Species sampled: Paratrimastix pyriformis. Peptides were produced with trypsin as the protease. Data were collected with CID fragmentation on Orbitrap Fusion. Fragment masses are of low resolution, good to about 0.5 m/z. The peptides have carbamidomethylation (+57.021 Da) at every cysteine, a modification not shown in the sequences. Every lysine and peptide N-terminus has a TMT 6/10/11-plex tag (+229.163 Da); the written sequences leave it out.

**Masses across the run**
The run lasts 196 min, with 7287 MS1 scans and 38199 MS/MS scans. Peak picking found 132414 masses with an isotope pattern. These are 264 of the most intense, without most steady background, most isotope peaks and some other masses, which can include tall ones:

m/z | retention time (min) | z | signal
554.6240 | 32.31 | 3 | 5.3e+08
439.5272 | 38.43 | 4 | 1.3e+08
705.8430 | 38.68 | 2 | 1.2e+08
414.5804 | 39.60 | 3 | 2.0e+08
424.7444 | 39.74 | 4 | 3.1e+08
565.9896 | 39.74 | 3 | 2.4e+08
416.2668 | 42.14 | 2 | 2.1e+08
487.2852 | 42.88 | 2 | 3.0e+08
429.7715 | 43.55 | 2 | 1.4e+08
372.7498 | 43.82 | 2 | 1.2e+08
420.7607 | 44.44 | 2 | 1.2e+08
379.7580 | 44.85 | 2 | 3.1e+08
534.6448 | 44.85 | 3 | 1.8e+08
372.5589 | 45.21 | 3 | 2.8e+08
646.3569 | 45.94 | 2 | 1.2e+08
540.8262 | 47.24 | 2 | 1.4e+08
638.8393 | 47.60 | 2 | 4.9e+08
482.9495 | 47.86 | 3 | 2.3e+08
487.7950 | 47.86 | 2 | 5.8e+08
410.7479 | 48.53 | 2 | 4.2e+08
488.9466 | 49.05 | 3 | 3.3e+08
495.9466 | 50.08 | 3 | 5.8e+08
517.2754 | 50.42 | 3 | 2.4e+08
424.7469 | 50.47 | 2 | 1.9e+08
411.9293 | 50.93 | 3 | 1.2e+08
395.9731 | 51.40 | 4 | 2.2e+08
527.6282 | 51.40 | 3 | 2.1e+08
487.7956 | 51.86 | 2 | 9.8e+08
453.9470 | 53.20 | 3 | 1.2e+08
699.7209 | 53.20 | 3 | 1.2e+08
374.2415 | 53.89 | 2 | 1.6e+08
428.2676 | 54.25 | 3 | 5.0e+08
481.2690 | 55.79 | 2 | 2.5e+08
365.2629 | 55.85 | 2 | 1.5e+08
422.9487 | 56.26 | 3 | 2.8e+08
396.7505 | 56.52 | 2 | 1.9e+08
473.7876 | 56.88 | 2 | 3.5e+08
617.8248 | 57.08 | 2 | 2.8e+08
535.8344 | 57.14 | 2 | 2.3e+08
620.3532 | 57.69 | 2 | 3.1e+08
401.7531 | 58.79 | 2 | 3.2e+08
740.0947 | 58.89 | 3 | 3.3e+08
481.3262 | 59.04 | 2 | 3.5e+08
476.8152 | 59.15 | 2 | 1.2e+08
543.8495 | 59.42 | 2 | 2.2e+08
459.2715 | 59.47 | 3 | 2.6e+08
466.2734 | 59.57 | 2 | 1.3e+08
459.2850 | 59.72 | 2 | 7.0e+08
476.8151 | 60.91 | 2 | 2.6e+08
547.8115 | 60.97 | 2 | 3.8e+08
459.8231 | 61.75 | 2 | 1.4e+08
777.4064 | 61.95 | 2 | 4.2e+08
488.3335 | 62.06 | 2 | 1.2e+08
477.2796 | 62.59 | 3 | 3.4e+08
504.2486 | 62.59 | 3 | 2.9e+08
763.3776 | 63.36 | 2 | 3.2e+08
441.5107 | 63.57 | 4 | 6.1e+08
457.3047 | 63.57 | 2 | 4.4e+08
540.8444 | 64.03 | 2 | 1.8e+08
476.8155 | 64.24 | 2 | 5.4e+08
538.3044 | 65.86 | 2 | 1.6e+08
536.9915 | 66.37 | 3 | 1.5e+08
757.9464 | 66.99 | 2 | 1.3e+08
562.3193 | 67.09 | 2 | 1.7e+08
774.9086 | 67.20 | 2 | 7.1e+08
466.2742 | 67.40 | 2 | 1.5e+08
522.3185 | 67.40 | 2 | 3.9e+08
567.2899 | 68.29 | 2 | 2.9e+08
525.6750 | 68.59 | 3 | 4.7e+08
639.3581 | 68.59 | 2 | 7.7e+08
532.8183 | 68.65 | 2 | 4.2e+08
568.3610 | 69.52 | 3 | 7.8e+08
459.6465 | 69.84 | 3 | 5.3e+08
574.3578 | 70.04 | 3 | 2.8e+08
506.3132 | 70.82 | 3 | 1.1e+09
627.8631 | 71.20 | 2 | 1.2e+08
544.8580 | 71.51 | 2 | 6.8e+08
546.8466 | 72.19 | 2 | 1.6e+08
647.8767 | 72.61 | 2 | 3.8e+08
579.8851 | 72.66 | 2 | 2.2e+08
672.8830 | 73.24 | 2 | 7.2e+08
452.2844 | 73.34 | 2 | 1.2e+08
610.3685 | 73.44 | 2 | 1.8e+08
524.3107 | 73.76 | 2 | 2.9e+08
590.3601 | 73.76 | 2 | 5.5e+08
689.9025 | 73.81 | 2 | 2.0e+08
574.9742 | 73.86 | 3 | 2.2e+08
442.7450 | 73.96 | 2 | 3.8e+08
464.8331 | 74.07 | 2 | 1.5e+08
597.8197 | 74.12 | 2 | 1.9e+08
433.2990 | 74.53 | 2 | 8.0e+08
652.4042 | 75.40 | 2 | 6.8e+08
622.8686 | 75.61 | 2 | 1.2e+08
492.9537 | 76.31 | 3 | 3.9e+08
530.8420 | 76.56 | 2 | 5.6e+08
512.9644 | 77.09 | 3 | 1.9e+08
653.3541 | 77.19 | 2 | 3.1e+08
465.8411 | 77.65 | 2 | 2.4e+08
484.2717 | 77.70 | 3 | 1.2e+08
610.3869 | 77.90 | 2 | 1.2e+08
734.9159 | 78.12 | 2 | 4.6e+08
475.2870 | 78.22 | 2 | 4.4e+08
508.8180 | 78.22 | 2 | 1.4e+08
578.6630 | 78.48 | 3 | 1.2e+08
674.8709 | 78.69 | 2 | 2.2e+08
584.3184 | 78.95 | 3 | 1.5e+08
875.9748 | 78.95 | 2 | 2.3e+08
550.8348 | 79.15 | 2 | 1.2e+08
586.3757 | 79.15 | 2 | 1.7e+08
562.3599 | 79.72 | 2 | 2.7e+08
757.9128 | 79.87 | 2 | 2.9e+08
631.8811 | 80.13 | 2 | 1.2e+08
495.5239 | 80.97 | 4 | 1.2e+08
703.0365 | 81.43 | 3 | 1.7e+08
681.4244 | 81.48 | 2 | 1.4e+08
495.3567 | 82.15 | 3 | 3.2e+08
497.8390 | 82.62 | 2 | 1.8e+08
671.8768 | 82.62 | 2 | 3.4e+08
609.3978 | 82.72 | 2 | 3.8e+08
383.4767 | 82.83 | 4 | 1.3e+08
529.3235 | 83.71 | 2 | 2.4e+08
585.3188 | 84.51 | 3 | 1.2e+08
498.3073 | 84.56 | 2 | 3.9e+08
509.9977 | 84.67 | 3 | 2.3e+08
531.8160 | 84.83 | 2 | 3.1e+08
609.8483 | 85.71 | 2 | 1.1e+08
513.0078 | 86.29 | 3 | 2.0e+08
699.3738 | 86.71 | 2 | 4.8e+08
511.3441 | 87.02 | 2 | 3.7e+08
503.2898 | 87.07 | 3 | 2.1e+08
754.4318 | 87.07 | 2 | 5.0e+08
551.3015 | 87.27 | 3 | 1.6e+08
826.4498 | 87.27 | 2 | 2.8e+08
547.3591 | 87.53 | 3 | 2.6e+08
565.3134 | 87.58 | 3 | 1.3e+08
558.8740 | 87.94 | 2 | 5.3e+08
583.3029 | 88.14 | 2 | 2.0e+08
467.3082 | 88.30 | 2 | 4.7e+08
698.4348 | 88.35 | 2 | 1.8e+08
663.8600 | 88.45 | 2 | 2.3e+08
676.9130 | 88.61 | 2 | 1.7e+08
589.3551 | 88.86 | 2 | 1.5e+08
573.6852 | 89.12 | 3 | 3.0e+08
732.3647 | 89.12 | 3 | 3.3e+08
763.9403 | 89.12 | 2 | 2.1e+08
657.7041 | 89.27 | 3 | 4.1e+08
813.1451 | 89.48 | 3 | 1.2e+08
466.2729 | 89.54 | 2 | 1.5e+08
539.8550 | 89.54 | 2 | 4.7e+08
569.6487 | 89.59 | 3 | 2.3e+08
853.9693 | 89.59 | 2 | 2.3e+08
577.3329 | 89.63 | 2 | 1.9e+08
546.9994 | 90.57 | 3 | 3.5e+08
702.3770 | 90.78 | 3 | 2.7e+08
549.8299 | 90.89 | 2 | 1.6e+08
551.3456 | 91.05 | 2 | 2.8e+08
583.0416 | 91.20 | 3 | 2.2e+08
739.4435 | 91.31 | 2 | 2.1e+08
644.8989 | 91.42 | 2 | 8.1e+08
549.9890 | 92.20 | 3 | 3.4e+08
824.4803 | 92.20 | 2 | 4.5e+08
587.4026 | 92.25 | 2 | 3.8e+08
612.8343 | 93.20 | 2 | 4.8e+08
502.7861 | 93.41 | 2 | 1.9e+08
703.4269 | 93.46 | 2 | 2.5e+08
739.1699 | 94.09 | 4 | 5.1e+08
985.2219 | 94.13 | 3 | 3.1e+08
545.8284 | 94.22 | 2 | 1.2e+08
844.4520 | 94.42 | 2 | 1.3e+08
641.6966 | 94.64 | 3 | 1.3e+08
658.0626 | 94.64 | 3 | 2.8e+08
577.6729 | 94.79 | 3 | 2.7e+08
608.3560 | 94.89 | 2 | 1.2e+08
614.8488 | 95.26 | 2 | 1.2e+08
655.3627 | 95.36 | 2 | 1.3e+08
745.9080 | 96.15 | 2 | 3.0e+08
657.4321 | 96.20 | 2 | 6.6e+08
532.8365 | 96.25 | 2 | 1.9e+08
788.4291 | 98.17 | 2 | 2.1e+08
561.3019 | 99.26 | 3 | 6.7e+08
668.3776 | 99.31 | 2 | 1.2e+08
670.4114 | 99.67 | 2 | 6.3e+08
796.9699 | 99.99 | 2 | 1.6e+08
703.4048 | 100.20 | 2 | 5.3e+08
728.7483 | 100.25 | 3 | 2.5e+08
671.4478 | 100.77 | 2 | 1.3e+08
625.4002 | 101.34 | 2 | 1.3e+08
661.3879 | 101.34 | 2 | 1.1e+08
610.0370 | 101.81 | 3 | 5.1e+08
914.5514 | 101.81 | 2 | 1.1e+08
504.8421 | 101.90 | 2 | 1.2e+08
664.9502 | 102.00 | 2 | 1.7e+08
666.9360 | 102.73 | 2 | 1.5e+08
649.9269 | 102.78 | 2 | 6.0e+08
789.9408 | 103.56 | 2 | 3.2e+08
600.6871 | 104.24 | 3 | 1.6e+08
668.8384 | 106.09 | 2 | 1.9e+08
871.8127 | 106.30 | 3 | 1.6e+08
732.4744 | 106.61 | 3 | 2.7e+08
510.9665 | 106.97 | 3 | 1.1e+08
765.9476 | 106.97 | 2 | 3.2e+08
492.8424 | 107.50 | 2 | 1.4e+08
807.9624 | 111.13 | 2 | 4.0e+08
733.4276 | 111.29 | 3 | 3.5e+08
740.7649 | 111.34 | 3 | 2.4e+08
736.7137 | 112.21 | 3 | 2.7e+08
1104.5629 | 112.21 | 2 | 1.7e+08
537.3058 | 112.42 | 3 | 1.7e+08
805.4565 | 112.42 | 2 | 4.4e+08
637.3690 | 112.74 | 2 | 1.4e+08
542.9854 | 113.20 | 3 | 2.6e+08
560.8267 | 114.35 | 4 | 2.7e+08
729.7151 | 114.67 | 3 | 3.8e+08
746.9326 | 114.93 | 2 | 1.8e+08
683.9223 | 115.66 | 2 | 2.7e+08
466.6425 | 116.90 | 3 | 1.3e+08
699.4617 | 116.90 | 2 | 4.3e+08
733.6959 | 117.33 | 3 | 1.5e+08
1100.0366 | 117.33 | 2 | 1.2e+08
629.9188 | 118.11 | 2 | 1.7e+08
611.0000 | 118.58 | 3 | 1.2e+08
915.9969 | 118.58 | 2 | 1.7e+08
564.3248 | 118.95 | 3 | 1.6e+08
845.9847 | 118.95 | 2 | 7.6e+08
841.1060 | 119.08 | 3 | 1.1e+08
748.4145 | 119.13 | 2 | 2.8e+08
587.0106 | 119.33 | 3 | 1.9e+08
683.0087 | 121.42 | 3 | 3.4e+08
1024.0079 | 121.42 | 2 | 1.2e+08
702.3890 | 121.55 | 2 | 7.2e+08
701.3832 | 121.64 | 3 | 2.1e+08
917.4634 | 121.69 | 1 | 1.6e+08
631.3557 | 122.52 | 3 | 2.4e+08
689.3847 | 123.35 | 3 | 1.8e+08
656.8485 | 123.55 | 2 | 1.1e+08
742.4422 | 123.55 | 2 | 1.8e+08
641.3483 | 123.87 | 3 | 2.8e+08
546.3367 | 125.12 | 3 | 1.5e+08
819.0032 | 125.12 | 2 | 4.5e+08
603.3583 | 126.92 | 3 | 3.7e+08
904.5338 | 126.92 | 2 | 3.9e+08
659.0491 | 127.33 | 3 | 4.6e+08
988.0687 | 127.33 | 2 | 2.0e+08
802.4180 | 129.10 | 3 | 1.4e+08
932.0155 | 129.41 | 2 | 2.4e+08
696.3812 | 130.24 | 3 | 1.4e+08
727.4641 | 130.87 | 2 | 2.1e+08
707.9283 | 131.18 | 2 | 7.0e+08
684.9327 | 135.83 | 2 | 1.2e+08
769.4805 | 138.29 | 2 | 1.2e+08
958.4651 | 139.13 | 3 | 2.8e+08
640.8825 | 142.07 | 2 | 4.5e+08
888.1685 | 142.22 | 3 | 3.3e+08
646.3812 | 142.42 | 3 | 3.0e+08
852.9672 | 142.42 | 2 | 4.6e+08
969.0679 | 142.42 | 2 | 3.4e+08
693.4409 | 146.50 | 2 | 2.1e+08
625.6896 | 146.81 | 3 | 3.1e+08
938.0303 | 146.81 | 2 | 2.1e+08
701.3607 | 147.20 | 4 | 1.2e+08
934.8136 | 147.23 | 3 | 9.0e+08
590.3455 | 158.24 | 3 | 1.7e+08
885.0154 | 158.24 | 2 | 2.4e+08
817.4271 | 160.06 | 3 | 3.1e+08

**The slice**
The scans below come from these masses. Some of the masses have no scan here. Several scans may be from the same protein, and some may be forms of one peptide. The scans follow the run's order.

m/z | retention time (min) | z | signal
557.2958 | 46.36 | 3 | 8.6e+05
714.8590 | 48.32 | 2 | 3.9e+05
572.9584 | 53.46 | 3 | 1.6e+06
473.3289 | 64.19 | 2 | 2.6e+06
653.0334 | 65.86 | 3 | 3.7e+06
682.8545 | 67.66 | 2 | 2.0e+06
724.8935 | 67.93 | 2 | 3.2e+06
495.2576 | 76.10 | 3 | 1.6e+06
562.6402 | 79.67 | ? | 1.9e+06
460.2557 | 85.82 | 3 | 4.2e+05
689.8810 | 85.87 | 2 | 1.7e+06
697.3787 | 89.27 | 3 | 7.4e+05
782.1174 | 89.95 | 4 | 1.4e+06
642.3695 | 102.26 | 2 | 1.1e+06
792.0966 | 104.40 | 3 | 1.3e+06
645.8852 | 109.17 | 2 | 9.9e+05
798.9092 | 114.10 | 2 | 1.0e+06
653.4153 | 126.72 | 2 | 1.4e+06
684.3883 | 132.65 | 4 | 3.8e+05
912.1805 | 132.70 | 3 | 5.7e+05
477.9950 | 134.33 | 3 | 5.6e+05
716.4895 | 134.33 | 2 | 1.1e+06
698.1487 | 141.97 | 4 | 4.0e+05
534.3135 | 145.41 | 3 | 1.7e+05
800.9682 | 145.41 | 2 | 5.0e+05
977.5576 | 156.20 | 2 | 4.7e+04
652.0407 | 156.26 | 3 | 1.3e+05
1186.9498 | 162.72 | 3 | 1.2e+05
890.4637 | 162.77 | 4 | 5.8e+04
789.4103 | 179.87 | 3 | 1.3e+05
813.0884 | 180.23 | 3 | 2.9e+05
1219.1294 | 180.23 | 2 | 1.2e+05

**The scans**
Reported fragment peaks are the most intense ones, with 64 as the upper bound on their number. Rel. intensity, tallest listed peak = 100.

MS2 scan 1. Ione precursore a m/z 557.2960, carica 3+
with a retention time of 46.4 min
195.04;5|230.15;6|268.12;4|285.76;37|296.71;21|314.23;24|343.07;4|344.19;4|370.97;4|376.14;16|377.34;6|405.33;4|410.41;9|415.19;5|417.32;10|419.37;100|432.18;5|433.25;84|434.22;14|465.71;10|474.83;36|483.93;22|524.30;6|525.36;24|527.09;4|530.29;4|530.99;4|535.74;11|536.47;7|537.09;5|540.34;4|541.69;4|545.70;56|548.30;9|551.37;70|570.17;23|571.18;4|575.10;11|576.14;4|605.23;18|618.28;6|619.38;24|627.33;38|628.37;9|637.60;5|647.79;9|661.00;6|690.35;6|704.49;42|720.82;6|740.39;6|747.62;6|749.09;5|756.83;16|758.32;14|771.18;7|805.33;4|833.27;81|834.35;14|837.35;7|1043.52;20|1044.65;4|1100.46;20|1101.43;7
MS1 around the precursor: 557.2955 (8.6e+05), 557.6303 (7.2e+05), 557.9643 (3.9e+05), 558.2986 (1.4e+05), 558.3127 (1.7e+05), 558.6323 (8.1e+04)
Peptide call: NACEEPLGHGK
Assignment confidence: high, 99%
Source protein: EGF-like domain-containing protein (PAPYR_5067, A0ABQ8UM10)
Matched peaks: {"285.76": "y(3)²⁺", "314.23": "y(4)²⁺", "344.19": "b(1)", "370.97": "y(5)²⁺", "376.14": "y(1)", "377.34": "y(1)+i", "417.32": "b(5)²⁺", "419.37": "y(6)²⁺ or y(9)³⁺", "433.25": "y(2)", "434.22": "y(2)+i", "465.71": "b(6)²⁺", "474.83": "y(7)-H2O²⁺", "483.93": "y(7)²⁺", "548.30": "y(8)²⁺", "570.17": "y(3)", "571.18": "y(3)+i", "575.10": "b(3)", "576.14": "b(3)+i", "619.38": "b(9)²⁺ or y(9)-H2O²⁺", "627.33": "y(4)", "647.79": "b(10)²⁺", "704.49": "b(4)", "740.39": "y(5)", "833.27": "b(5)", "834.35": "b(5)+i", "837.35": "y(6)", "1043.52": "b(7)", "1044.65": "b(7)+i", "1100.46": "b(8)", "1101.43": "b(8)+i"}

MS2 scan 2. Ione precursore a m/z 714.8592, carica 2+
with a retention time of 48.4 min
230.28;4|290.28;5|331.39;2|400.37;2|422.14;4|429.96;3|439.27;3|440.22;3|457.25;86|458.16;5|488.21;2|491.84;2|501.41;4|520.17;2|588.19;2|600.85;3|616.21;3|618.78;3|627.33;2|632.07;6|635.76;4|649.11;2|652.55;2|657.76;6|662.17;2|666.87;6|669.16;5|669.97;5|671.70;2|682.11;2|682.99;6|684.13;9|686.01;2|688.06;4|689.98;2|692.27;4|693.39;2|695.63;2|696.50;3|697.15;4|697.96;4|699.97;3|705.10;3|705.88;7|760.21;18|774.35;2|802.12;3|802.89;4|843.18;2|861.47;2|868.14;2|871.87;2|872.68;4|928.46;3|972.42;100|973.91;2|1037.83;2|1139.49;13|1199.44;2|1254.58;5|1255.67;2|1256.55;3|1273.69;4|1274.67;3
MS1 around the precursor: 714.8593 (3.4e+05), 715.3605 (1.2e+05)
Peptide call: EAAMQPDPQGR
Assignment confidence: high, 99%
Source protein: Dynein heavy chain, cytoplasmic (PAPYR_1884, A0ABQ8UVI2)
Matched peaks: {"439.27": "y(4)-H2O", "440.22": "y(4)-NH3", "457.25": "y(4)", "458.16": "y(4)+i", "501.41": "b(3)", "669.16": "y(6)", "705.88": "p-H2O²⁺", "760.21": "b(5)", "928.46": "y(8)", "972.42": "b(7)", "1254.58": "b(10)", "1255.67": "b(10)+i"}

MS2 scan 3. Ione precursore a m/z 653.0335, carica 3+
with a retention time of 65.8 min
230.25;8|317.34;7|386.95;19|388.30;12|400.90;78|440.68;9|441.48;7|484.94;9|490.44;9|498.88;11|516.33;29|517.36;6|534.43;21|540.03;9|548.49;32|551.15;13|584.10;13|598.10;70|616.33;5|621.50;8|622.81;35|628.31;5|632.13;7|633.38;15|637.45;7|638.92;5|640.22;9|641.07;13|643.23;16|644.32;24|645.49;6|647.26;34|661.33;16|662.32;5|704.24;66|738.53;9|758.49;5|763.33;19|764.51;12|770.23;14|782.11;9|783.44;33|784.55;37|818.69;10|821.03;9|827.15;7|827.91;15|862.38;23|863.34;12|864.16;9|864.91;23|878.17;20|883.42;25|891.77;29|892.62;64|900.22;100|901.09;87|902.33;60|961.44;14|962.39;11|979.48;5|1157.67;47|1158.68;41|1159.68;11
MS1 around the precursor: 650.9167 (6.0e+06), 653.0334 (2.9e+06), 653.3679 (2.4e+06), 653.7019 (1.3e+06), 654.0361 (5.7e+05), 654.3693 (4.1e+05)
Peptide call: SAQQRPVVVLVCSER
Assignment confidence: high, 99%
Source protein: histidine kinase (PAPYR_5602, A0ABQ8UMS0)
Matched peaks: {"317.34": "b(1)", "388.30": "b(2)", "400.90": "b(5)²⁺", "498.88": "b(7)²⁺", "516.33": "b(3)", "517.36": "b(3)+i", "548.49": "b(8)²⁺", "551.15": "y(4)", "598.10": "b(9)²⁺", "616.33": "a(4)", "644.32": "b(4)", "647.26": "p-H2O³⁺", "704.24": "b(11)²⁺", "763.33": "y(6)", "821.03": "y(14)²⁺", "827.91": "b(13)²⁺", "862.38": "y(7)", "863.34": "y(7)+i", "883.42": "b(14)-NH3²⁺ or b(14)-H2O²⁺", "961.44": "y(8)", "979.48": "b(7)-NH3", "1157.67": "y(10)", "1158.68": "y(10)+i"}

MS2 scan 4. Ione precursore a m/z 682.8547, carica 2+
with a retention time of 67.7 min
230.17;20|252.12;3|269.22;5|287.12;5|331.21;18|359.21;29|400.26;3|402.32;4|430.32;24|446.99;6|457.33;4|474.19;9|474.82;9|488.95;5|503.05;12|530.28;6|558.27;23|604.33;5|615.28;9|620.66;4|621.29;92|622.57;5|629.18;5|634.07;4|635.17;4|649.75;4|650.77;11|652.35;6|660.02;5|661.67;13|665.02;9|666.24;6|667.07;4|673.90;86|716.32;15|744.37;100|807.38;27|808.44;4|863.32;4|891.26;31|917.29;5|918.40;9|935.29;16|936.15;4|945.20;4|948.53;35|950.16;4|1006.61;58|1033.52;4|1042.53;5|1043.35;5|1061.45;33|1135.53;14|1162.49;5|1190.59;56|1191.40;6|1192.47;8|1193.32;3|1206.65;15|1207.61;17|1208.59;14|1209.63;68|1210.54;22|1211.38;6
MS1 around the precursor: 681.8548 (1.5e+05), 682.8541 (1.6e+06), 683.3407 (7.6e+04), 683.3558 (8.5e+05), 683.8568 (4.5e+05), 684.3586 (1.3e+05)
Peptide call: EAQGEFGLER
Assignment confidence: high, 99%
Source protein: Dynein heavy chain, cytoplasmic (PAPYR_1884, A0ABQ8UVI2)
Matched peaks: {"287.12": "y(2)-NH3", "331.21": "a(1)", "359.21": "b(1)", "400.26": "y(3)-NH3", "402.32": "a(2)", "430.32": "b(2)", "457.33": "y(4)-NH3", "474.19": "y(4)", "530.28": "a(3)", "558.27": "b(3)", "604.33": "y(5)-NH3", "615.28": "b(4)", "621.29": "y(5)", "673.90": "p-H2O²⁺", "716.32": "a(5)", "744.37": "b(5)", "807.38": "y(7)", "808.44": "y(7)+i", "891.26": "b(6)", "917.29": "y(8)-H2O", "918.40": "y(8)-NH3", "935.29": "y(8)", "936.15": "y(8)+i", "948.53": "b(7)", "1006.61": "y(9)", "1033.52": "a(8)", "1061.45": "b(8)", "1162.49": "a(9)", "1190.59": "b(9)", "1191.40": "b(9)+i"}

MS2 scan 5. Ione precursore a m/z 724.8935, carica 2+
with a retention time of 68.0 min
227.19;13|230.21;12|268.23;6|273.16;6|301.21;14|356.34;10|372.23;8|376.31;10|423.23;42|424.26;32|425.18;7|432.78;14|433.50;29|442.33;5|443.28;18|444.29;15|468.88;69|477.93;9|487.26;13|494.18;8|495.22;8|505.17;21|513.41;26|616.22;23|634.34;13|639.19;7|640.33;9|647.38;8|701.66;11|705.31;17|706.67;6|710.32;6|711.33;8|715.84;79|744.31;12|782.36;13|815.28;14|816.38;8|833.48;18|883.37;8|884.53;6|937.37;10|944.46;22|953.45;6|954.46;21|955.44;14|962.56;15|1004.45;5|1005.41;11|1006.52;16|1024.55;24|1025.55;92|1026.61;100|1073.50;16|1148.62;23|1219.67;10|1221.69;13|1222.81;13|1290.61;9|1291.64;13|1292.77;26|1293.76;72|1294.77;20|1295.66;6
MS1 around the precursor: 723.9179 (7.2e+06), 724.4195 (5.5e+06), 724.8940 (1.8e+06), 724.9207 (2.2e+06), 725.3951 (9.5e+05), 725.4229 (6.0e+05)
Peptide call: AWEQAEEK
Assignment confidence: high, 99%
Source protein: histidine kinase (PAPYR_5602, A0ABQ8UMS0)
Matched peaks: {"273.16": "a(1)", "301.21": "b(1)", "376.31": "y(1)", "487.26": "b(2)", "505.17": "y(2)", "616.22": "b(3)", "634.34": "y(3)", "705.31": "y(4)", "715.84": "p-H2O²⁺", "744.31": "b(4)", "815.28": "b(5)", "833.48": "y(5)", "944.46": "b(6)", "962.56": "y(6)", "1073.50": "b(7)", "1148.62": "y(7)"}

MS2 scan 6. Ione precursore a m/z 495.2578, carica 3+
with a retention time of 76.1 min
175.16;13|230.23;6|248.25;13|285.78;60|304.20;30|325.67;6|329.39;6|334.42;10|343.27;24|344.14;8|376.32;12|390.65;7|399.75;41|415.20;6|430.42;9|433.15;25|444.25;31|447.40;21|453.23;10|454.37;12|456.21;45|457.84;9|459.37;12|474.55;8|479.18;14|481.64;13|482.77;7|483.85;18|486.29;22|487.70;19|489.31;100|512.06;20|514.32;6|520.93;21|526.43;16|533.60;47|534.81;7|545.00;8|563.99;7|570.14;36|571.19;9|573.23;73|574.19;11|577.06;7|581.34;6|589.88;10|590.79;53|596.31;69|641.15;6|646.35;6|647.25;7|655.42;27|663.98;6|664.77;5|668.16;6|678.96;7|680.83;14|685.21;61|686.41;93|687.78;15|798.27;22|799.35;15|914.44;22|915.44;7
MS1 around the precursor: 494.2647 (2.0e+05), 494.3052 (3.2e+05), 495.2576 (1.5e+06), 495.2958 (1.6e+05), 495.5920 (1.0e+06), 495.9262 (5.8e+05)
Peptide call: VDEILDHEER
Assignment confidence: high, 99%
Source protein: Dynein heavy chain, cytoplasmic (PAPYR_1884, A0ABQ8UVI2)
Matched peaks: {"175.16": "y(1)", "285.78": "y(4)²⁺", "304.20": "y(2)", "343.27": "y(5)²⁺", "390.65": "y(6)-H2O²⁺", "399.75": "y(6)²⁺", "415.20": "y(3)-H2O", "433.15": "y(3)", "444.25": "b(2)", "456.21": "y(7)²⁺", "457.84": "b(6)²⁺", "489.31": "p-H2O³⁺", "520.93": "y(8)²⁺", "526.43": "b(7)²⁺", "570.14": "y(4)", "571.19": "y(4)+i", "573.23": "b(3)", "574.19": "b(3)+i", "590.79": "b(8)²⁺", "646.35": "b(9)-H2O²⁺", "655.42": "b(9)²⁺", "685.21": "y(5)", "686.41": "b(4)", "798.27": "y(6)", "914.44": "b(6)", "915.44": "b(6)+i"}

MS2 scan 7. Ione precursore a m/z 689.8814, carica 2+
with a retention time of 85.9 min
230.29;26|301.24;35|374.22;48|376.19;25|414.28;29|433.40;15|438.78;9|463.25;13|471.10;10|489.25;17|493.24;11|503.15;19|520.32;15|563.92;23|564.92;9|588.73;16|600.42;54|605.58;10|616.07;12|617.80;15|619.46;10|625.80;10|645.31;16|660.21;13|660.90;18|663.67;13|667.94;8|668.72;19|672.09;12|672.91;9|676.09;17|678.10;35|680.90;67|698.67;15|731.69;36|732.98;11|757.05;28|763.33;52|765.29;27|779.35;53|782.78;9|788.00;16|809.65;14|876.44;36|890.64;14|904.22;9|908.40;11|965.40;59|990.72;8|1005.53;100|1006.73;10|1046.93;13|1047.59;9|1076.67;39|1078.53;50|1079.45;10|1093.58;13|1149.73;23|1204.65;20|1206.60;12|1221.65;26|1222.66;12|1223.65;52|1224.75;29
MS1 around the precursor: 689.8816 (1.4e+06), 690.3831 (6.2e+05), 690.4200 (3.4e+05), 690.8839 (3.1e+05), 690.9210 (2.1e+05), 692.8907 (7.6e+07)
Peptide call: ALGEYLEAQR
Assignment confidence: high, 99%
Source protein: Dynein heavy chain, cytoplasmic (PAPYR_1884, A0ABQ8UVI2)
Matched peaks: {"301.24": "b(1)", "374.22": "y(3)", "414.28": "b(2)", "503.15": "y(4)", "600.42": "b(4)", "680.90": "p-H2O²⁺", "763.33": "b(5)", "779.35": "y(6)", "876.44": "b(6)", "908.40": "y(7)", "965.40": "y(8)", "1005.53": "b(7)", "1076.67": "b(8)", "1078.53": "y(9)", "1079.45": "y(9)+i", "1204.65": "b(9)"}

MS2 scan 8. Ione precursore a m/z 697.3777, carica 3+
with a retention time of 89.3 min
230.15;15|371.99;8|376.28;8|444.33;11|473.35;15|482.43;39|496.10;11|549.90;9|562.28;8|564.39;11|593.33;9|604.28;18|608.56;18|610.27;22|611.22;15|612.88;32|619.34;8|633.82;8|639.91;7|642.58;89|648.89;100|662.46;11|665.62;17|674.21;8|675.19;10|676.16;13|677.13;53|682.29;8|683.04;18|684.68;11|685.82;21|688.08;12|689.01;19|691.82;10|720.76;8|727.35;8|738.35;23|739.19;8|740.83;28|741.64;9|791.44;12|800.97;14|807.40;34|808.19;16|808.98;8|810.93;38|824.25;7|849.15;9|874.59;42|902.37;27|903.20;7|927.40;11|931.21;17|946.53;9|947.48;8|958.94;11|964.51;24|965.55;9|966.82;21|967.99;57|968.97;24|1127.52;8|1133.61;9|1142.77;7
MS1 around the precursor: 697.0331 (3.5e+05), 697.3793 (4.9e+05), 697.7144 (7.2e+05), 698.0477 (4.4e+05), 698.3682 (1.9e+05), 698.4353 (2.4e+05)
Peptide call: ITFTDRYPEQPPQIR
Assignment confidence: fairly high, 85%
Source protein: Ubiquitin-conjugating enzyme E2 2 (PAPYR_2141, A0ABQ8UXS2)
Matched peaks: {"444.33": "b(2)", "482.43": "b(6)²⁺ or y(8)²⁺", "549.90": "y(13)³⁺", "593.33": "y(5)-NH3", "610.27": "y(5)", "642.58": "y(10)²⁺", "677.13": "b(9)²⁺", "738.35": "y(6)", "739.19": "y(6)+i", "740.83": "b(10)²⁺", "807.40": "b(5)", "824.25": "y(13)²⁺", "874.59": "y(14)²⁺", "902.37": "b(13)²⁺", "946.53": "b(6)-NH3 or y(8)-H2O", "958.94": "b(14)²⁺", "964.51": "y(8)", "965.55": "y(8)+i", "1127.52": "y(9)"}

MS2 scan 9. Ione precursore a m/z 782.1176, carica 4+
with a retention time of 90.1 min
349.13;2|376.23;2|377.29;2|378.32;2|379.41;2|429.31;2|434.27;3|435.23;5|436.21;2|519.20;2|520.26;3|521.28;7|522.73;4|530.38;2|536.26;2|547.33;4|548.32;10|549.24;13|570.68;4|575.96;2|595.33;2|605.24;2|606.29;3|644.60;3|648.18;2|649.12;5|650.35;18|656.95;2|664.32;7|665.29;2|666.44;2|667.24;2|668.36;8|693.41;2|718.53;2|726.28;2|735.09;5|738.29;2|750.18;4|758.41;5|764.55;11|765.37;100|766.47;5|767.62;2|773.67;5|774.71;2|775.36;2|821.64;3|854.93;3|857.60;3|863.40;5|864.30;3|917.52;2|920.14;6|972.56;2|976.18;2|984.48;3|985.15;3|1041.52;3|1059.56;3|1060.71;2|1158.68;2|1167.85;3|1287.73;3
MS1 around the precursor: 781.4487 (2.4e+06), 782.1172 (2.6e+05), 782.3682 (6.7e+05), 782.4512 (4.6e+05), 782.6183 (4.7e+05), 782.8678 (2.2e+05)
Peptide call: FSMYVDSVELCPHQCNHQGACK
Assignment confidence: high, 99%
Source protein: EGF-like domain-containing protein (PAPYR_5067, A0ABQ8UM10)
Matched peaks: {"664.32": "y(4)", "665.29": "y(4)+i", "758.41": "b(4)", "857.60": "b(5)", "863.40": "y(12)²⁺", "920.14": "y(13)²⁺", "972.56": "b(6)", "984.48": "y(14)²⁺", "1041.52": "b(7)-H2O", "1059.56": "b(7)", "1060.71": "b(7)+i", "1287.73": "b(9)"}

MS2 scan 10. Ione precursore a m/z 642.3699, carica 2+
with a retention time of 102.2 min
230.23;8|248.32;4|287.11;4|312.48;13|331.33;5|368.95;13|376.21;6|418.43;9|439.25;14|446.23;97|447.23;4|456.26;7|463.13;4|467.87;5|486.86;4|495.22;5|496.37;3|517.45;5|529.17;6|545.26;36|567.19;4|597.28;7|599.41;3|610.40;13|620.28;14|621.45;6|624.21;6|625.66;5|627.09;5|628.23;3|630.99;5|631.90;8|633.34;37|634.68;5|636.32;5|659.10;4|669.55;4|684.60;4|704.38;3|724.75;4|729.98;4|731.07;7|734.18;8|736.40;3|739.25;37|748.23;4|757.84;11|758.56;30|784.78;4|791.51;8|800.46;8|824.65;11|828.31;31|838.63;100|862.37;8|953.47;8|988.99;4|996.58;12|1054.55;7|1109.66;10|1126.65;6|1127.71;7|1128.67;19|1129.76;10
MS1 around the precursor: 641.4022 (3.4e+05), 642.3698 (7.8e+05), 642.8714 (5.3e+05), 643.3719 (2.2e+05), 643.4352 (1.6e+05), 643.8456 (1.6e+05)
Peptide call: TDVPWPAIR
Assignment confidence: high, 99%
Source protein: Dynein heavy chain, cytoplasmic (PAPYR_1884, A0ABQ8UVI2)
Matched peaks: {"331.33": "b(1)", "418.43": "a(2)", "439.25": "y(4)-NH3", "446.23": "b(2)", "447.23": "b(2)+i", "456.26": "y(4)", "545.26": "b(3)", "633.34": "p-H2O²⁺", "739.25": "y(6)", "800.46": "a(5)", "828.31": "b(5)", "838.63": "y(7)", "953.47": "y(8)", "996.58": "b(7)", "1109.66": "b(8)"}

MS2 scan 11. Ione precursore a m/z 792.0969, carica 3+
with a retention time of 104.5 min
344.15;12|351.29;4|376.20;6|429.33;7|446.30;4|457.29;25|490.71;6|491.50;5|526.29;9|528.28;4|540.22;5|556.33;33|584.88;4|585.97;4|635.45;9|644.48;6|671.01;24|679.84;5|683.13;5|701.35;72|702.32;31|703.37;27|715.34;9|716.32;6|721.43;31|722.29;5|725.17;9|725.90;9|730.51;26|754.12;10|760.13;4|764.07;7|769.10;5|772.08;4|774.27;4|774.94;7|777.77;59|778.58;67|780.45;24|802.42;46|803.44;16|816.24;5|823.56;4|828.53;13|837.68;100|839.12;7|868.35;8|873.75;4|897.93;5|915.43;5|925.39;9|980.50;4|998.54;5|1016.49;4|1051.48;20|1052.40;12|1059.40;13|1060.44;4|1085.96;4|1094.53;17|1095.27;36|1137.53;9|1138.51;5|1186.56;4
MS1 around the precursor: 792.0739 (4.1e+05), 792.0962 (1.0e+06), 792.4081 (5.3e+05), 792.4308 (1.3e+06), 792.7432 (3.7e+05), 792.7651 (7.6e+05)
Peptide call: EINEPDTSATATLTPIDK
Assignment confidence: fairly high, 90%
Source protein: Dynein heavy chain, cytoplasmic (PAPYR_1884, A0ABQ8UVI2)
Matched peaks: {"351.29": "y(4)²⁺", "376.20": "y(1)", "635.45": "b(10)-H2O²⁺", "644.48": "b(10)²⁺", "671.01": "b(11)-H2O²⁺", "679.84": "b(11)²⁺", "701.35": "y(4)", "702.32": "y(4)+i", "715.34": "b(4)", "721.43": "b(12)-H2O²⁺", "730.51": "b(12)²⁺", "777.77": "b(13)-H2O²⁺", "802.42": "y(5)", "803.44": "y(5)+i", "828.53": "b(14)-H2O²⁺", "837.68": "b(14)²⁺", "915.43": "y(6)", "998.54": "y(7)-H2O", "1016.49": "y(7)", "1186.56": "b(9)"}

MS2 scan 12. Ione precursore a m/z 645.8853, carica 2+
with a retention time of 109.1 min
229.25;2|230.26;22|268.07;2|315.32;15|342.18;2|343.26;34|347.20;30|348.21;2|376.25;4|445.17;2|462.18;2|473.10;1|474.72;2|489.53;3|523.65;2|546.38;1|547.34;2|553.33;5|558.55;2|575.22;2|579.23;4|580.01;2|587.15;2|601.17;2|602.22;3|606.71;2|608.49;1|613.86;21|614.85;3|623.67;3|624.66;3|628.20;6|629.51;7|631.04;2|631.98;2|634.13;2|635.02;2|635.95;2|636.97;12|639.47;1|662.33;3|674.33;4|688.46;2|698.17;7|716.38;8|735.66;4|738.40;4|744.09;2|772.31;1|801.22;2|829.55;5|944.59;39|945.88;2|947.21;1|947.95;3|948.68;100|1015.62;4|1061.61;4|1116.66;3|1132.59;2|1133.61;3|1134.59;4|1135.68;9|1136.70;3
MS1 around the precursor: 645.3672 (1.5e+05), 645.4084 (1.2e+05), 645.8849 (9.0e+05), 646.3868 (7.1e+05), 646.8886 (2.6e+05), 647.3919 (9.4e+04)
Peptide call: LPIYIDATR
Assignment confidence: high, 99%
Source protein: Dynein heavy chain, cytoplasmic (PAPYR_1884, A0ABQ8UVI2)
Matched peaks: {"315.32": "a(1)", "343.26": "b(1)", "347.20": "y(3)", "445.17": "y(4)-NH3", "553.33": "b(3)", "636.97": "p-H2O²⁺", "716.38": "b(4)", "738.40": "y(6)", "829.55": "b(5)", "944.59": "b(6)", "948.68": "y(8)", "1015.62": "b(7)", "1116.66": "b(8)"}

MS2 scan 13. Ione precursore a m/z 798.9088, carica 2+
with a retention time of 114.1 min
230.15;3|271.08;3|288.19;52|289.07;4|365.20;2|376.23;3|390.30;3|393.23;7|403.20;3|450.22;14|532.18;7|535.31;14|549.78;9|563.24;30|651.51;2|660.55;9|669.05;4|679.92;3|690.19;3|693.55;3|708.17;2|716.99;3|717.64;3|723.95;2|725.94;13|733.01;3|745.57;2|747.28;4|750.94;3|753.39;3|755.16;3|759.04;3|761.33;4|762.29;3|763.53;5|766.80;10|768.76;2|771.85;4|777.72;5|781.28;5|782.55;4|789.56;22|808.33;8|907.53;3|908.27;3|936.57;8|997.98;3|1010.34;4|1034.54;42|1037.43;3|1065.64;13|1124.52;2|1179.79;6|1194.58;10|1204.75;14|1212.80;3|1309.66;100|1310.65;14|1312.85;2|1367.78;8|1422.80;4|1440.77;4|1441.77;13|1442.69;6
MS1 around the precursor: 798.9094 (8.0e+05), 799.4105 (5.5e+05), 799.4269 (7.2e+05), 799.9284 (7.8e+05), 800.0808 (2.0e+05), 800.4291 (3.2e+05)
Peptide call: YGLPEFEEDLR
Assignment confidence: high, 99%
Source protein: Dynein heavy chain, cytoplasmic (PAPYR_1884, A0ABQ8UVI2)
Matched peaks: {"288.19": "y(2)", "365.20": "a(1)", "393.23": "b(1)", "403.20": "y(3)", "450.22": "b(2)", "532.18": "y(4)", "535.31": "a(3)", "563.24": "b(3)", "660.55": "b(4)", "789.56": "b(5)", "808.33": "y(6)", "936.57": "b(6)", "1034.54": "y(8)", "1065.64": "b(7)", "1194.58": "b(8)", "1204.75": "y(10)", "1309.66": "b(9)", "1310.65": "b(9)+i", "1422.80": "b(10)"}

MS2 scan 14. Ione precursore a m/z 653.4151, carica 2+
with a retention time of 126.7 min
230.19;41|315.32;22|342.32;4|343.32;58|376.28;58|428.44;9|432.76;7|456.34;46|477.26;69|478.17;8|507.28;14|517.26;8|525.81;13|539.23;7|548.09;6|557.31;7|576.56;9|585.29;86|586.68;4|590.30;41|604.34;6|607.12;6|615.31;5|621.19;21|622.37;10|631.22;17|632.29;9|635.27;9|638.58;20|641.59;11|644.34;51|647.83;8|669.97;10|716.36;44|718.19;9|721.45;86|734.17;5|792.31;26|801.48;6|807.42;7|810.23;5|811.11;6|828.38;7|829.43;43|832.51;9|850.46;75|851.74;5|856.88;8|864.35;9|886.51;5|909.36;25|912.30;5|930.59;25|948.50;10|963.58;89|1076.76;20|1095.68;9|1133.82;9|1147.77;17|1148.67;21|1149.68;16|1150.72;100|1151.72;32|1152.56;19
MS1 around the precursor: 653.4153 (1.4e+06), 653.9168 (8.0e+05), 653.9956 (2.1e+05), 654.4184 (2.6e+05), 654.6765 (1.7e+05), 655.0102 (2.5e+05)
Peptide call: LLEMLTK
Assignment confidence: high, 99%
Source protein: Dynein heavy chain, cytoplasmic (PAPYR_1884, A0ABQ8UVI2)
Matched peaks: {"315.32": "a(1)", "343.32": "b(1)", "376.28": "y(1)", "428.44": "a(2)", "456.34": "b(2)", "477.26": "y(2)", "478.17": "y(2)+i", "557.31": "a(3)", "585.29": "b(3)", "590.30": "y(3)", "644.34": "p-H2O²⁺", "716.36": "b(4)", "721.45": "y(4)", "801.48": "a(5)", "829.43": "b(5)", "832.51": "y(5)-H2O", "850.46": "y(5)", "930.59": "b(6)", "963.58": "y(6)"}

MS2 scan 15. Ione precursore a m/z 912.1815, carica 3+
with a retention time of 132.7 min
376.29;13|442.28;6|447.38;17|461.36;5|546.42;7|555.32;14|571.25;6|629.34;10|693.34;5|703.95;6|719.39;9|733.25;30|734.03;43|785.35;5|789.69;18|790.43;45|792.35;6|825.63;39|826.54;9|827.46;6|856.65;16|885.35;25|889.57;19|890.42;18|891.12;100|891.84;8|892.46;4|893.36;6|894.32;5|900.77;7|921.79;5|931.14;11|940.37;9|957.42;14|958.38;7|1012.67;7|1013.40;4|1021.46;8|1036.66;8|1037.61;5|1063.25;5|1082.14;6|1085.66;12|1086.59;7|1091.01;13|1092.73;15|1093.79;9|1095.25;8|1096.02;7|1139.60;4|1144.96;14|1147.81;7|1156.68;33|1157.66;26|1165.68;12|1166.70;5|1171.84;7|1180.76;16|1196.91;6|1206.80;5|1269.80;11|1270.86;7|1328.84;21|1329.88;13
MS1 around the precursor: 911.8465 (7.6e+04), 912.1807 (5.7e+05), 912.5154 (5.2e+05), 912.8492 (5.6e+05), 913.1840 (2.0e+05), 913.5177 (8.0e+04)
Peptide call: IVLPIGVDEYHIAQTYM[Oxidation]VAK
Assignment confidence: high, 99%
Source protein: Dynein heavy chain, cytoplasmic (PAPYR_1884, A0ABQ8UVI2)
Matched peaks: {"376.29": "y(1)", "442.28": "b(2)", "447.38": "y(2)", "546.42": "y(3)", "555.32": "b(3)", "693.34": "y(4)", "703.95": "y(10)²⁺", "733.25": "b(11)²⁺", "790.43": "b(12)²⁺", "825.63": "b(13)²⁺", "856.65": "y(5)", "889.57": "b(14)²⁺", "921.79": "b(7)", "931.14": "b(15)-H2O²⁺", "940.37": "b(15)²⁺", "957.42": "y(14)²⁺ or y(6)", "1012.67": "b(16)-H2O²⁺", "1021.46": "b(16)²⁺", "1036.66": "b(8)", "1037.61": "b(8)+i", "1085.66": "y(7)", "1086.59": "y(7)+i", "1091.01": "y(17)²⁺", "1095.25": "b(17)²⁺", "1139.60": "y(8)-NH3", "1144.96": "b(18)²⁺", "1156.68": "y(8)", "1157.66": "y(8)+i", "1165.68": "b(9)", "1166.70": "b(9)+i", "1196.91": "y(19)²⁺", "1269.80": "y(9)", "1270.86": "y(9)+i", "1328.84": "b(10)", "1329.88": "b(10)+i"}

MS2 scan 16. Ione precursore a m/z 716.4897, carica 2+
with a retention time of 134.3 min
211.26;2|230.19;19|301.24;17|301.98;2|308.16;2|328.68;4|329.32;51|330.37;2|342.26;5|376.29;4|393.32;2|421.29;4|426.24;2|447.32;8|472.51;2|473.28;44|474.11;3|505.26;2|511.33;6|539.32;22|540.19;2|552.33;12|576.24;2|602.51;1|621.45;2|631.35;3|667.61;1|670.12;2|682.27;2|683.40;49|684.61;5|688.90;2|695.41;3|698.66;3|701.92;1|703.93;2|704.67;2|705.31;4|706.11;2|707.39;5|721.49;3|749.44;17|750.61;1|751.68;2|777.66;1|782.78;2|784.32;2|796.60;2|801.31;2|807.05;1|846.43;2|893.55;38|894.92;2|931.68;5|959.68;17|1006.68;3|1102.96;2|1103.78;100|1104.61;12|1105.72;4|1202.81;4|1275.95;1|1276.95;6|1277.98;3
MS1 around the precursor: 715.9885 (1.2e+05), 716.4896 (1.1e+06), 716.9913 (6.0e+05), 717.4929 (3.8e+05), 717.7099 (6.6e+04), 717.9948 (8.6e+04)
Peptide call: VPLPLPLPK
Assignment confidence: high, 99%
Source protein: Dynein heavy chain, cytoplasmic (PAPYR_1884, A0ABQ8UVI2)
Matched peaks: {"301.24": "a(1)", "329.32": "b(1)", "342.26": "y(4)²⁺", "376.29": "y(1)", "426.24": "b(2)", "447.32": "y(6)²⁺", "473.28": "y(2)", "474.11": "y(2)+i", "511.33": "a(3)", "539.32": "b(3)", "540.19": "b(3)+i", "552.33": "y(8)²⁺", "683.40": "y(4)", "721.49": "a(5)", "749.44": "b(5)", "750.61": "b(5)+i", "893.55": "y(6)", "931.68": "a(7)", "959.68": "b(7)", "1006.68": "y(7)", "1103.78": "y(8)", "1104.61": "y(8)+i"}

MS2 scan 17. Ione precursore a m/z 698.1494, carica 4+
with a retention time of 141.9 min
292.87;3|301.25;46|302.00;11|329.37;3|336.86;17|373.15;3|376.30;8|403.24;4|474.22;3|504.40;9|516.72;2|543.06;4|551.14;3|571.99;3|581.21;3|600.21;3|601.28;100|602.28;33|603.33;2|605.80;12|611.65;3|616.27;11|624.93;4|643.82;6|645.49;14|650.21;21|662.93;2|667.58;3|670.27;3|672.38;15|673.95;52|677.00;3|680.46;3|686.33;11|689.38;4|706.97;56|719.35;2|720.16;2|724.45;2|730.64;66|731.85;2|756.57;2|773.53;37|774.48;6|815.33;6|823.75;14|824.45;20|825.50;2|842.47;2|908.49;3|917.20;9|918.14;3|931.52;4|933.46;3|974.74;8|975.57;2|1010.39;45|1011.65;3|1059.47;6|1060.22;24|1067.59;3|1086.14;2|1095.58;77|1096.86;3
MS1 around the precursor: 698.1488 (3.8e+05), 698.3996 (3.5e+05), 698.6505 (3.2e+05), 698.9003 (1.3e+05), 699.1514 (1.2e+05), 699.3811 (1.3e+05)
Peptide call: VQQLIAEGLHQVTWDAVAPQK
Assignment confidence: high, 99%
Source protein: Dynein heavy chain, cytoplasmic (PAPYR_1884, A0ABQ8UVI2)
Matched peaks: {"301.25": "a(1)", "329.37": "b(1)", "336.86": "y(4)²⁺", "376.30": "y(1)", "504.40": "y(2)", "601.28": "y(3)", "602.28": "y(3)+i", "672.38": "y(4) or y(10)²⁺", "680.46": "b(4)-H2O", "773.53": "b(12)²⁺", "823.75": "b(13)²⁺", "842.47": "y(6)", "917.20": "b(14)²⁺", "974.74": "b(15)²⁺", "1010.39": "b(16)²⁺", "1011.65": "b(7)", "1095.58": "b(18)²⁺"}

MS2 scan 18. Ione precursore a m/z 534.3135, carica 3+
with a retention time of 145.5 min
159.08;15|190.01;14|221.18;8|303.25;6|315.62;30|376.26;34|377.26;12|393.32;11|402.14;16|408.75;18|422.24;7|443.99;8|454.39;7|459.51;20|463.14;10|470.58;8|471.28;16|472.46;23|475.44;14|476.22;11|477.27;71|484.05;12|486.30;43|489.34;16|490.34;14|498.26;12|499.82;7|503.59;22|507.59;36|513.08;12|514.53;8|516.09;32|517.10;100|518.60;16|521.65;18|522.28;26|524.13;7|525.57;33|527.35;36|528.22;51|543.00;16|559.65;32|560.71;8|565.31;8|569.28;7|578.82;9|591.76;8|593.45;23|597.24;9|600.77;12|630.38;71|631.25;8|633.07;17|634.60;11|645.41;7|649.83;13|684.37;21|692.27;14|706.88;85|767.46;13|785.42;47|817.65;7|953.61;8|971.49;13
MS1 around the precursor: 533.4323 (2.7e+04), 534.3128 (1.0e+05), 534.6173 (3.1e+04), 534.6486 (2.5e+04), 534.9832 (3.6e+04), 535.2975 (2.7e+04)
Peptide call: LLLDTWIDVQR
Assignment confidence: high, 99%
Source protein: Dynein heavy chain, cytoplasmic (PAPYR_1884, A0ABQ8UVI2)
Matched peaks: {"159.08": "immonium W", "303.25": "y(2)", "315.62": "y(5)²⁺", "393.32": "b(5)²⁺", "402.14": "y(3)", "408.75": "y(6)²⁺", "459.51": "y(7)²⁺", "477.27": "b(6)-H2O²⁺", "486.30": "b(6)²⁺", "517.10": "y(4) or y(8)²⁺", "528.22": "p-H2O³⁺", "543.00": "b(7)²⁺", "569.28": "b(3)", "600.77": "b(8)²⁺", "630.38": "y(5)", "631.25": "y(5)+i", "649.83": "b(9)²⁺", "684.37": "b(4)", "767.46": "b(5)-H2O", "785.42": "b(5)", "971.49": "b(6)"}

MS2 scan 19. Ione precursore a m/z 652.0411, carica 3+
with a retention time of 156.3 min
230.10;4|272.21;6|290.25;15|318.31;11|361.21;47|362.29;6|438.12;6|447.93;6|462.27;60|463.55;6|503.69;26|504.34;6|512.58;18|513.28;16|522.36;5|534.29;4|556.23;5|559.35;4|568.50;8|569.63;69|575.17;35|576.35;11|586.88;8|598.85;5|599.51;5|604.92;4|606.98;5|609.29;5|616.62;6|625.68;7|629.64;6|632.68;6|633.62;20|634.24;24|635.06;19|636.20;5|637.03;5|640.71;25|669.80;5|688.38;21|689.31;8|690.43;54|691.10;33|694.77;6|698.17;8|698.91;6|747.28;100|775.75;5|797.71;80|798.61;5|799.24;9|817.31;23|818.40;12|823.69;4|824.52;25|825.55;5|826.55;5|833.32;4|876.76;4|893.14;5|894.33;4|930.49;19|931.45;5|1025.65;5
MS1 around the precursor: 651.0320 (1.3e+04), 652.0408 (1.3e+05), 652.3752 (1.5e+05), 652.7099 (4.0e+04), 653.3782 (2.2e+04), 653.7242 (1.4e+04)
Peptide call: EPLPASSLLEIITADR
Assignment confidence: high, 99%
Source protein: histidine kinase (PAPYR_5602, A0ABQ8UMS0)
Matched peaks: {"272.21": "y(2)-H2O", "290.25": "y(2)", "361.21": "y(3)", "362.29": "y(3)+i", "462.27": "y(4)", "513.28": "b(8)²⁺ or y(9)-H2O²⁺", "522.36": "y(9)²⁺", "569.63": "b(9)²⁺", "575.17": "y(5)", "576.35": "y(5)+i", "609.29": "y(11)²⁺", "634.24": "b(10)²⁺", "688.38": "y(6)", "689.31": "y(6)+i", "690.43": "b(11)²⁺", "747.28": "b(12)²⁺", "797.71": "b(13)²⁺", "817.31": "y(7)", "818.40": "y(7)+i", "824.52": "b(6)", "825.55": "b(6)+i", "930.49": "y(8)", "931.45": "y(8)+i"}

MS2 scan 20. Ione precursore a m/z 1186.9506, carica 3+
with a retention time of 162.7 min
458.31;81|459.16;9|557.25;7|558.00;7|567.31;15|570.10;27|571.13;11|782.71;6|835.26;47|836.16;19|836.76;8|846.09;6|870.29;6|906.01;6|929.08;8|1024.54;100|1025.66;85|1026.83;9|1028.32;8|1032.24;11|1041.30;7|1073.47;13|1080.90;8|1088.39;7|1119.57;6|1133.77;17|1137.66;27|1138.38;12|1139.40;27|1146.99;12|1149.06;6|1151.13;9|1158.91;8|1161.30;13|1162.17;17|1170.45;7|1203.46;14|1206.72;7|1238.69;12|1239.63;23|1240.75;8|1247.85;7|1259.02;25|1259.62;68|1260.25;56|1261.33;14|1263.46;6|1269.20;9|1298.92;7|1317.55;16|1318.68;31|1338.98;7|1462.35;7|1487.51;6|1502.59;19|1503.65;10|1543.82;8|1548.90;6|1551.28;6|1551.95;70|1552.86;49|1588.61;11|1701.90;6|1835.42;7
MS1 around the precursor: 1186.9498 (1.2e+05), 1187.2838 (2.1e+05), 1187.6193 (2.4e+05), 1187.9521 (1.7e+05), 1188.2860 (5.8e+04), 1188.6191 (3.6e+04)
Peptide call: QPDPPAPGAEGAPSSLLDYEVTLPEGALVPWR
Assignment confidence: fairly high, 90%
Source protein: Dynein heavy chain, cytoplasmic (PAPYR_1884, A0ABQ8UVI2)
Matched peaks: {"458.31": "y(3)", "459.16": "y(3)+i", "557.25": "y(4)", "570.10": "b(3)", "571.13": "b(3)+i", "835.26": "b(6)", "836.16": "b(6)+i", "1024.54": "y(9)", "1073.47": "y(19)²⁺", "1119.57": "y(10)-H2O", "1137.66": "y(10)", "1161.30": "b(21)²⁺", "1238.69": "y(11)", "1259.02": "b(23)-H2O²⁺", "1317.55": "b(12)", "1543.82": "y(30)-H2O²⁺", "1551.28": "b(29)²⁺", "1588.61": "b(15)", "1701.90": "b(16)"}

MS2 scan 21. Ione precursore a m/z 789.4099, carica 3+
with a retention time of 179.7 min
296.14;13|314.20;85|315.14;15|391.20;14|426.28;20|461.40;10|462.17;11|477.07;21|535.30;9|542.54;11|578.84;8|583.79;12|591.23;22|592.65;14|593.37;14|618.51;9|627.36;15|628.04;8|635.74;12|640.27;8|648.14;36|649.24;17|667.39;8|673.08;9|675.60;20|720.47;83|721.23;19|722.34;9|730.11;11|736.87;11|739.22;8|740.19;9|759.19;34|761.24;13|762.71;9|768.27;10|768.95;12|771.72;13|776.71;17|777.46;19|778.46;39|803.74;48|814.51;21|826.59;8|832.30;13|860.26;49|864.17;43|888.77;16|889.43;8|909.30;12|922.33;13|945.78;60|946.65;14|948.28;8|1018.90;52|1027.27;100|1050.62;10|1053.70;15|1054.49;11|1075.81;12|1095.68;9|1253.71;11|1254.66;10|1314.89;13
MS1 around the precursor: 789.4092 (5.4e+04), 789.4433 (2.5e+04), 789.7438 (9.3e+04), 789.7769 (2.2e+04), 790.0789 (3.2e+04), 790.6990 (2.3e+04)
Peptide call: ASPDLLAEGTSWLGVYYPPT
Assignment confidence: fairly high, 90%
Source protein: EGF-like domain-containing protein (PAPYR_5067, A0ABQ8UM10)
Matched peaks: {"296.14": "y(3)-H2O", "314.20": "y(3)", "477.07": "y(4)", "627.36": "b(11)-H2O²⁺", "640.27": "y(5)", "720.47": "b(12)-H2O²⁺", "739.22": "y(6)", "814.51": "b(14)²⁺", "826.59": "b(6)", "864.17": "b(15)²⁺", "909.30": "y(8)", "945.78": "b(16)²⁺", "1027.27": "b(17)²⁺", "1075.81": "b(18)²⁺", "1095.68": "y(9)"}

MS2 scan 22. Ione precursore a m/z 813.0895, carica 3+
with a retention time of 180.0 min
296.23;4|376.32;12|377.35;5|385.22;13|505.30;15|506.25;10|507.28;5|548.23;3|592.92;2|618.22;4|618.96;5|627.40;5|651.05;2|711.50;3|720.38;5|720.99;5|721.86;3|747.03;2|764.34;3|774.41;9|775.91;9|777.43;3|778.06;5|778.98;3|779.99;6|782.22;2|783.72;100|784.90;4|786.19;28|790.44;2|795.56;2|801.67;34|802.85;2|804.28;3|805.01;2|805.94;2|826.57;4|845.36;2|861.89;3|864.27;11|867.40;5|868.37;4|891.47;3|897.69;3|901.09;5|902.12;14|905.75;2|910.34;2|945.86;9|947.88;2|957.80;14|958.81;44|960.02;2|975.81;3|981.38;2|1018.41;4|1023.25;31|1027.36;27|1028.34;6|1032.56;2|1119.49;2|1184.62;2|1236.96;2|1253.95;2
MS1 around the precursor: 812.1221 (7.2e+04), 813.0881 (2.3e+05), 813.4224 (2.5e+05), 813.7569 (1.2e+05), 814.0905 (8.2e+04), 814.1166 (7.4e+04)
Against scan 21, this peptide measures about 71.04 Da heavier. The peaks in common include scan 21's b(6), b(15)²⁺, b(16)²⁺ and b(17)²⁺. Moved by the same mass: that scan's y(3) to 385.22 (y(4) here), y(4) to 548.23 (y(5) here), y(5) to 711.50 (y(6) here).
Peptide call: ASPDLLAEGTSWLGVYYPPTA
Assignment confidence: fairly high, 90%
Source protein: EGF-like domain-containing protein (PAPYR_5067, A0ABQ8UM10)
Matched peaks: {"385.22": "y(4)", "548.23": "y(5)", "711.50": "y(6)", "720.38": "b(12)-H2O²⁺", "786.19": "b(13)²⁺", "826.57": "b(6)", "864.27": "b(15)²⁺", "867.40": "y(8)", "897.69": "b(7)", "945.86": "b(16)²⁺", "1027.36": "b(17)²⁺", "1184.62": "b(10)"}

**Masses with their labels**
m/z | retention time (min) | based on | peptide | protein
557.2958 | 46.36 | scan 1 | NACEEPLGHGK | EGF-like domain-containing protein (A0ABQ8UM10)
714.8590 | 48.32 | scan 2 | EAAMQPDPQGR | Dynein heavy chain, cytoplasmic (A0ABQ8UVI2)
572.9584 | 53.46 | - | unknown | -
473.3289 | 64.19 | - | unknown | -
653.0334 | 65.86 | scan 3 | SAQQRPVVVLVCSER | histidine kinase (A0ABQ8UMS0)
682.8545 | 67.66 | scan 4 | EAQGEFGLER | Dynein heavy chain, cytoplasmic (A0ABQ8UVI2)
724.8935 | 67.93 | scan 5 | AWEQAEEK | histidine kinase (A0ABQ8UMS0)
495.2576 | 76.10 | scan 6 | VDEILDHEER | Dynein heavy chain, cytoplasmic (A0ABQ8UVI2)
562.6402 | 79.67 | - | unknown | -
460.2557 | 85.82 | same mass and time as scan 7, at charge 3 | ALGEYLEAQR | Dynein heavy chain, cytoplasmic (A0ABQ8UVI2)
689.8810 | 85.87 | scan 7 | ALGEYLEAQR | Dynein heavy chain, cytoplasmic (A0ABQ8UVI2)
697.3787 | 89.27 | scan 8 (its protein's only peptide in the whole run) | ITFTDRYPEQPPQIR | Ubiquitin-conjugating enzyme E2 2 (A0ABQ8UXS2) (rests on one peptide)
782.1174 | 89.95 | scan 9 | FSMYVDSVELCPHQCNHQGACK | EGF-like domain-containing protein (A0ABQ8UM10)
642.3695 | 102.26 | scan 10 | TDVPWPAIR | Dynein heavy chain, cytoplasmic (A0ABQ8UVI2)
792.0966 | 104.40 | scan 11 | EINEPDTSATATLTPIDK | Dynein heavy chain, cytoplasmic (A0ABQ8UVI2)
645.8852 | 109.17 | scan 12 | LPIYIDATR | Dynein heavy chain, cytoplasmic (A0ABQ8UVI2)
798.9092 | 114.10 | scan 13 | YGLPEFEEDLR | Dynein heavy chain, cytoplasmic (A0ABQ8UVI2)
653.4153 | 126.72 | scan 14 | LLEMLTK | Dynein heavy chain, cytoplasmic (A0ABQ8UVI2)
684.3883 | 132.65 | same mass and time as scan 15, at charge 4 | IVLPIGVDEYHIAQTYM[Oxidation]VAK | Dynein heavy chain, cytoplasmic (A0ABQ8UVI2)
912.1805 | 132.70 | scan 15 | IVLPIGVDEYHIAQTYM[Oxidation]VAK | Dynein heavy chain, cytoplasmic (A0ABQ8UVI2)
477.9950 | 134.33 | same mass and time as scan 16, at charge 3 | VPLPLPLPK | Dynein heavy chain, cytoplasmic (A0ABQ8UVI2)
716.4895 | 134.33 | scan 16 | VPLPLPLPK | Dynein heavy chain, cytoplasmic (A0ABQ8UVI2)
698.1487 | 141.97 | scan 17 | VQQLIAEGLHQVTWDAVAPQK | Dynein heavy chain, cytoplasmic (A0ABQ8UVI2)
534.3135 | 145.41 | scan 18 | LLLDTWIDVQR | Dynein heavy chain, cytoplasmic (A0ABQ8UVI2)
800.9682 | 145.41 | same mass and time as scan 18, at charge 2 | LLLDTWIDVQR | Dynein heavy chain, cytoplasmic (A0ABQ8UVI2)
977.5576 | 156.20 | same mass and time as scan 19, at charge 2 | EPLPASSLLEIITADR | histidine kinase (A0ABQ8UMS0)
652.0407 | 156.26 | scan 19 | EPLPASSLLEIITADR | histidine kinase (A0ABQ8UMS0)
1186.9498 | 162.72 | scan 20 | QPDPPAPGAEGAPSSLLDYEVTLPEGALVPWR | Dynein heavy chain, cytoplasmic (A0ABQ8UVI2)
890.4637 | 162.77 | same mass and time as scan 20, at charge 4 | QPDPPAPGAEGAPSSLLDYEVTLPEGALVPWR | Dynein heavy chain, cytoplasmic (A0ABQ8UVI2)
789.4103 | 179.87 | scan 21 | ASPDLLAEGTSWLGVYYPPT | EGF-like domain-containing protein (A0ABQ8UM10)
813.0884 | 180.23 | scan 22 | ASPDLLAEGTSWLGVYYPPTA | EGF-like domain-containing protein (A0ABQ8UM10)
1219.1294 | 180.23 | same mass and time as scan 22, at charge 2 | ASPDLLAEGTSWLGVYYPPTA | EGF-like domain-containing protein (A0ABQ8UM10)

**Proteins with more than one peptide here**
- Scans 1, 9, 21 and 22: 4 peptides of EGF-like domain-containing protein (PAPYR_5067, A0ABQ8UM10). These scans cover residues 40-50, 155-175 and 186-207 of its 463 residues.
- Scans 2, 4, 6, 7, 10, 11, 12, 13, 14, 15, 16, 17, 18 and 20: 14 peptides of Dynein heavy chain, cytoplasmic (PAPYR_1884, A0ABQ8UVI2). These scans cover residues 56-73, 728-748, 764-773, 1415-1424, 1495-1505, 1569-1575, 1579-1588, 2538-2569, 3012-3022, 3080-3090, 3190-3198, 4312-4320, 4747-4755 and 4818-4837 of its 5169 residues.
- Scans 3, 5 and 19: 3 peptides of histidine kinase (PAPYR_5602, A0ABQ8UMS0). These scans cover residues 165-172, 374-388 and 2180-2195 of its 5354 residues.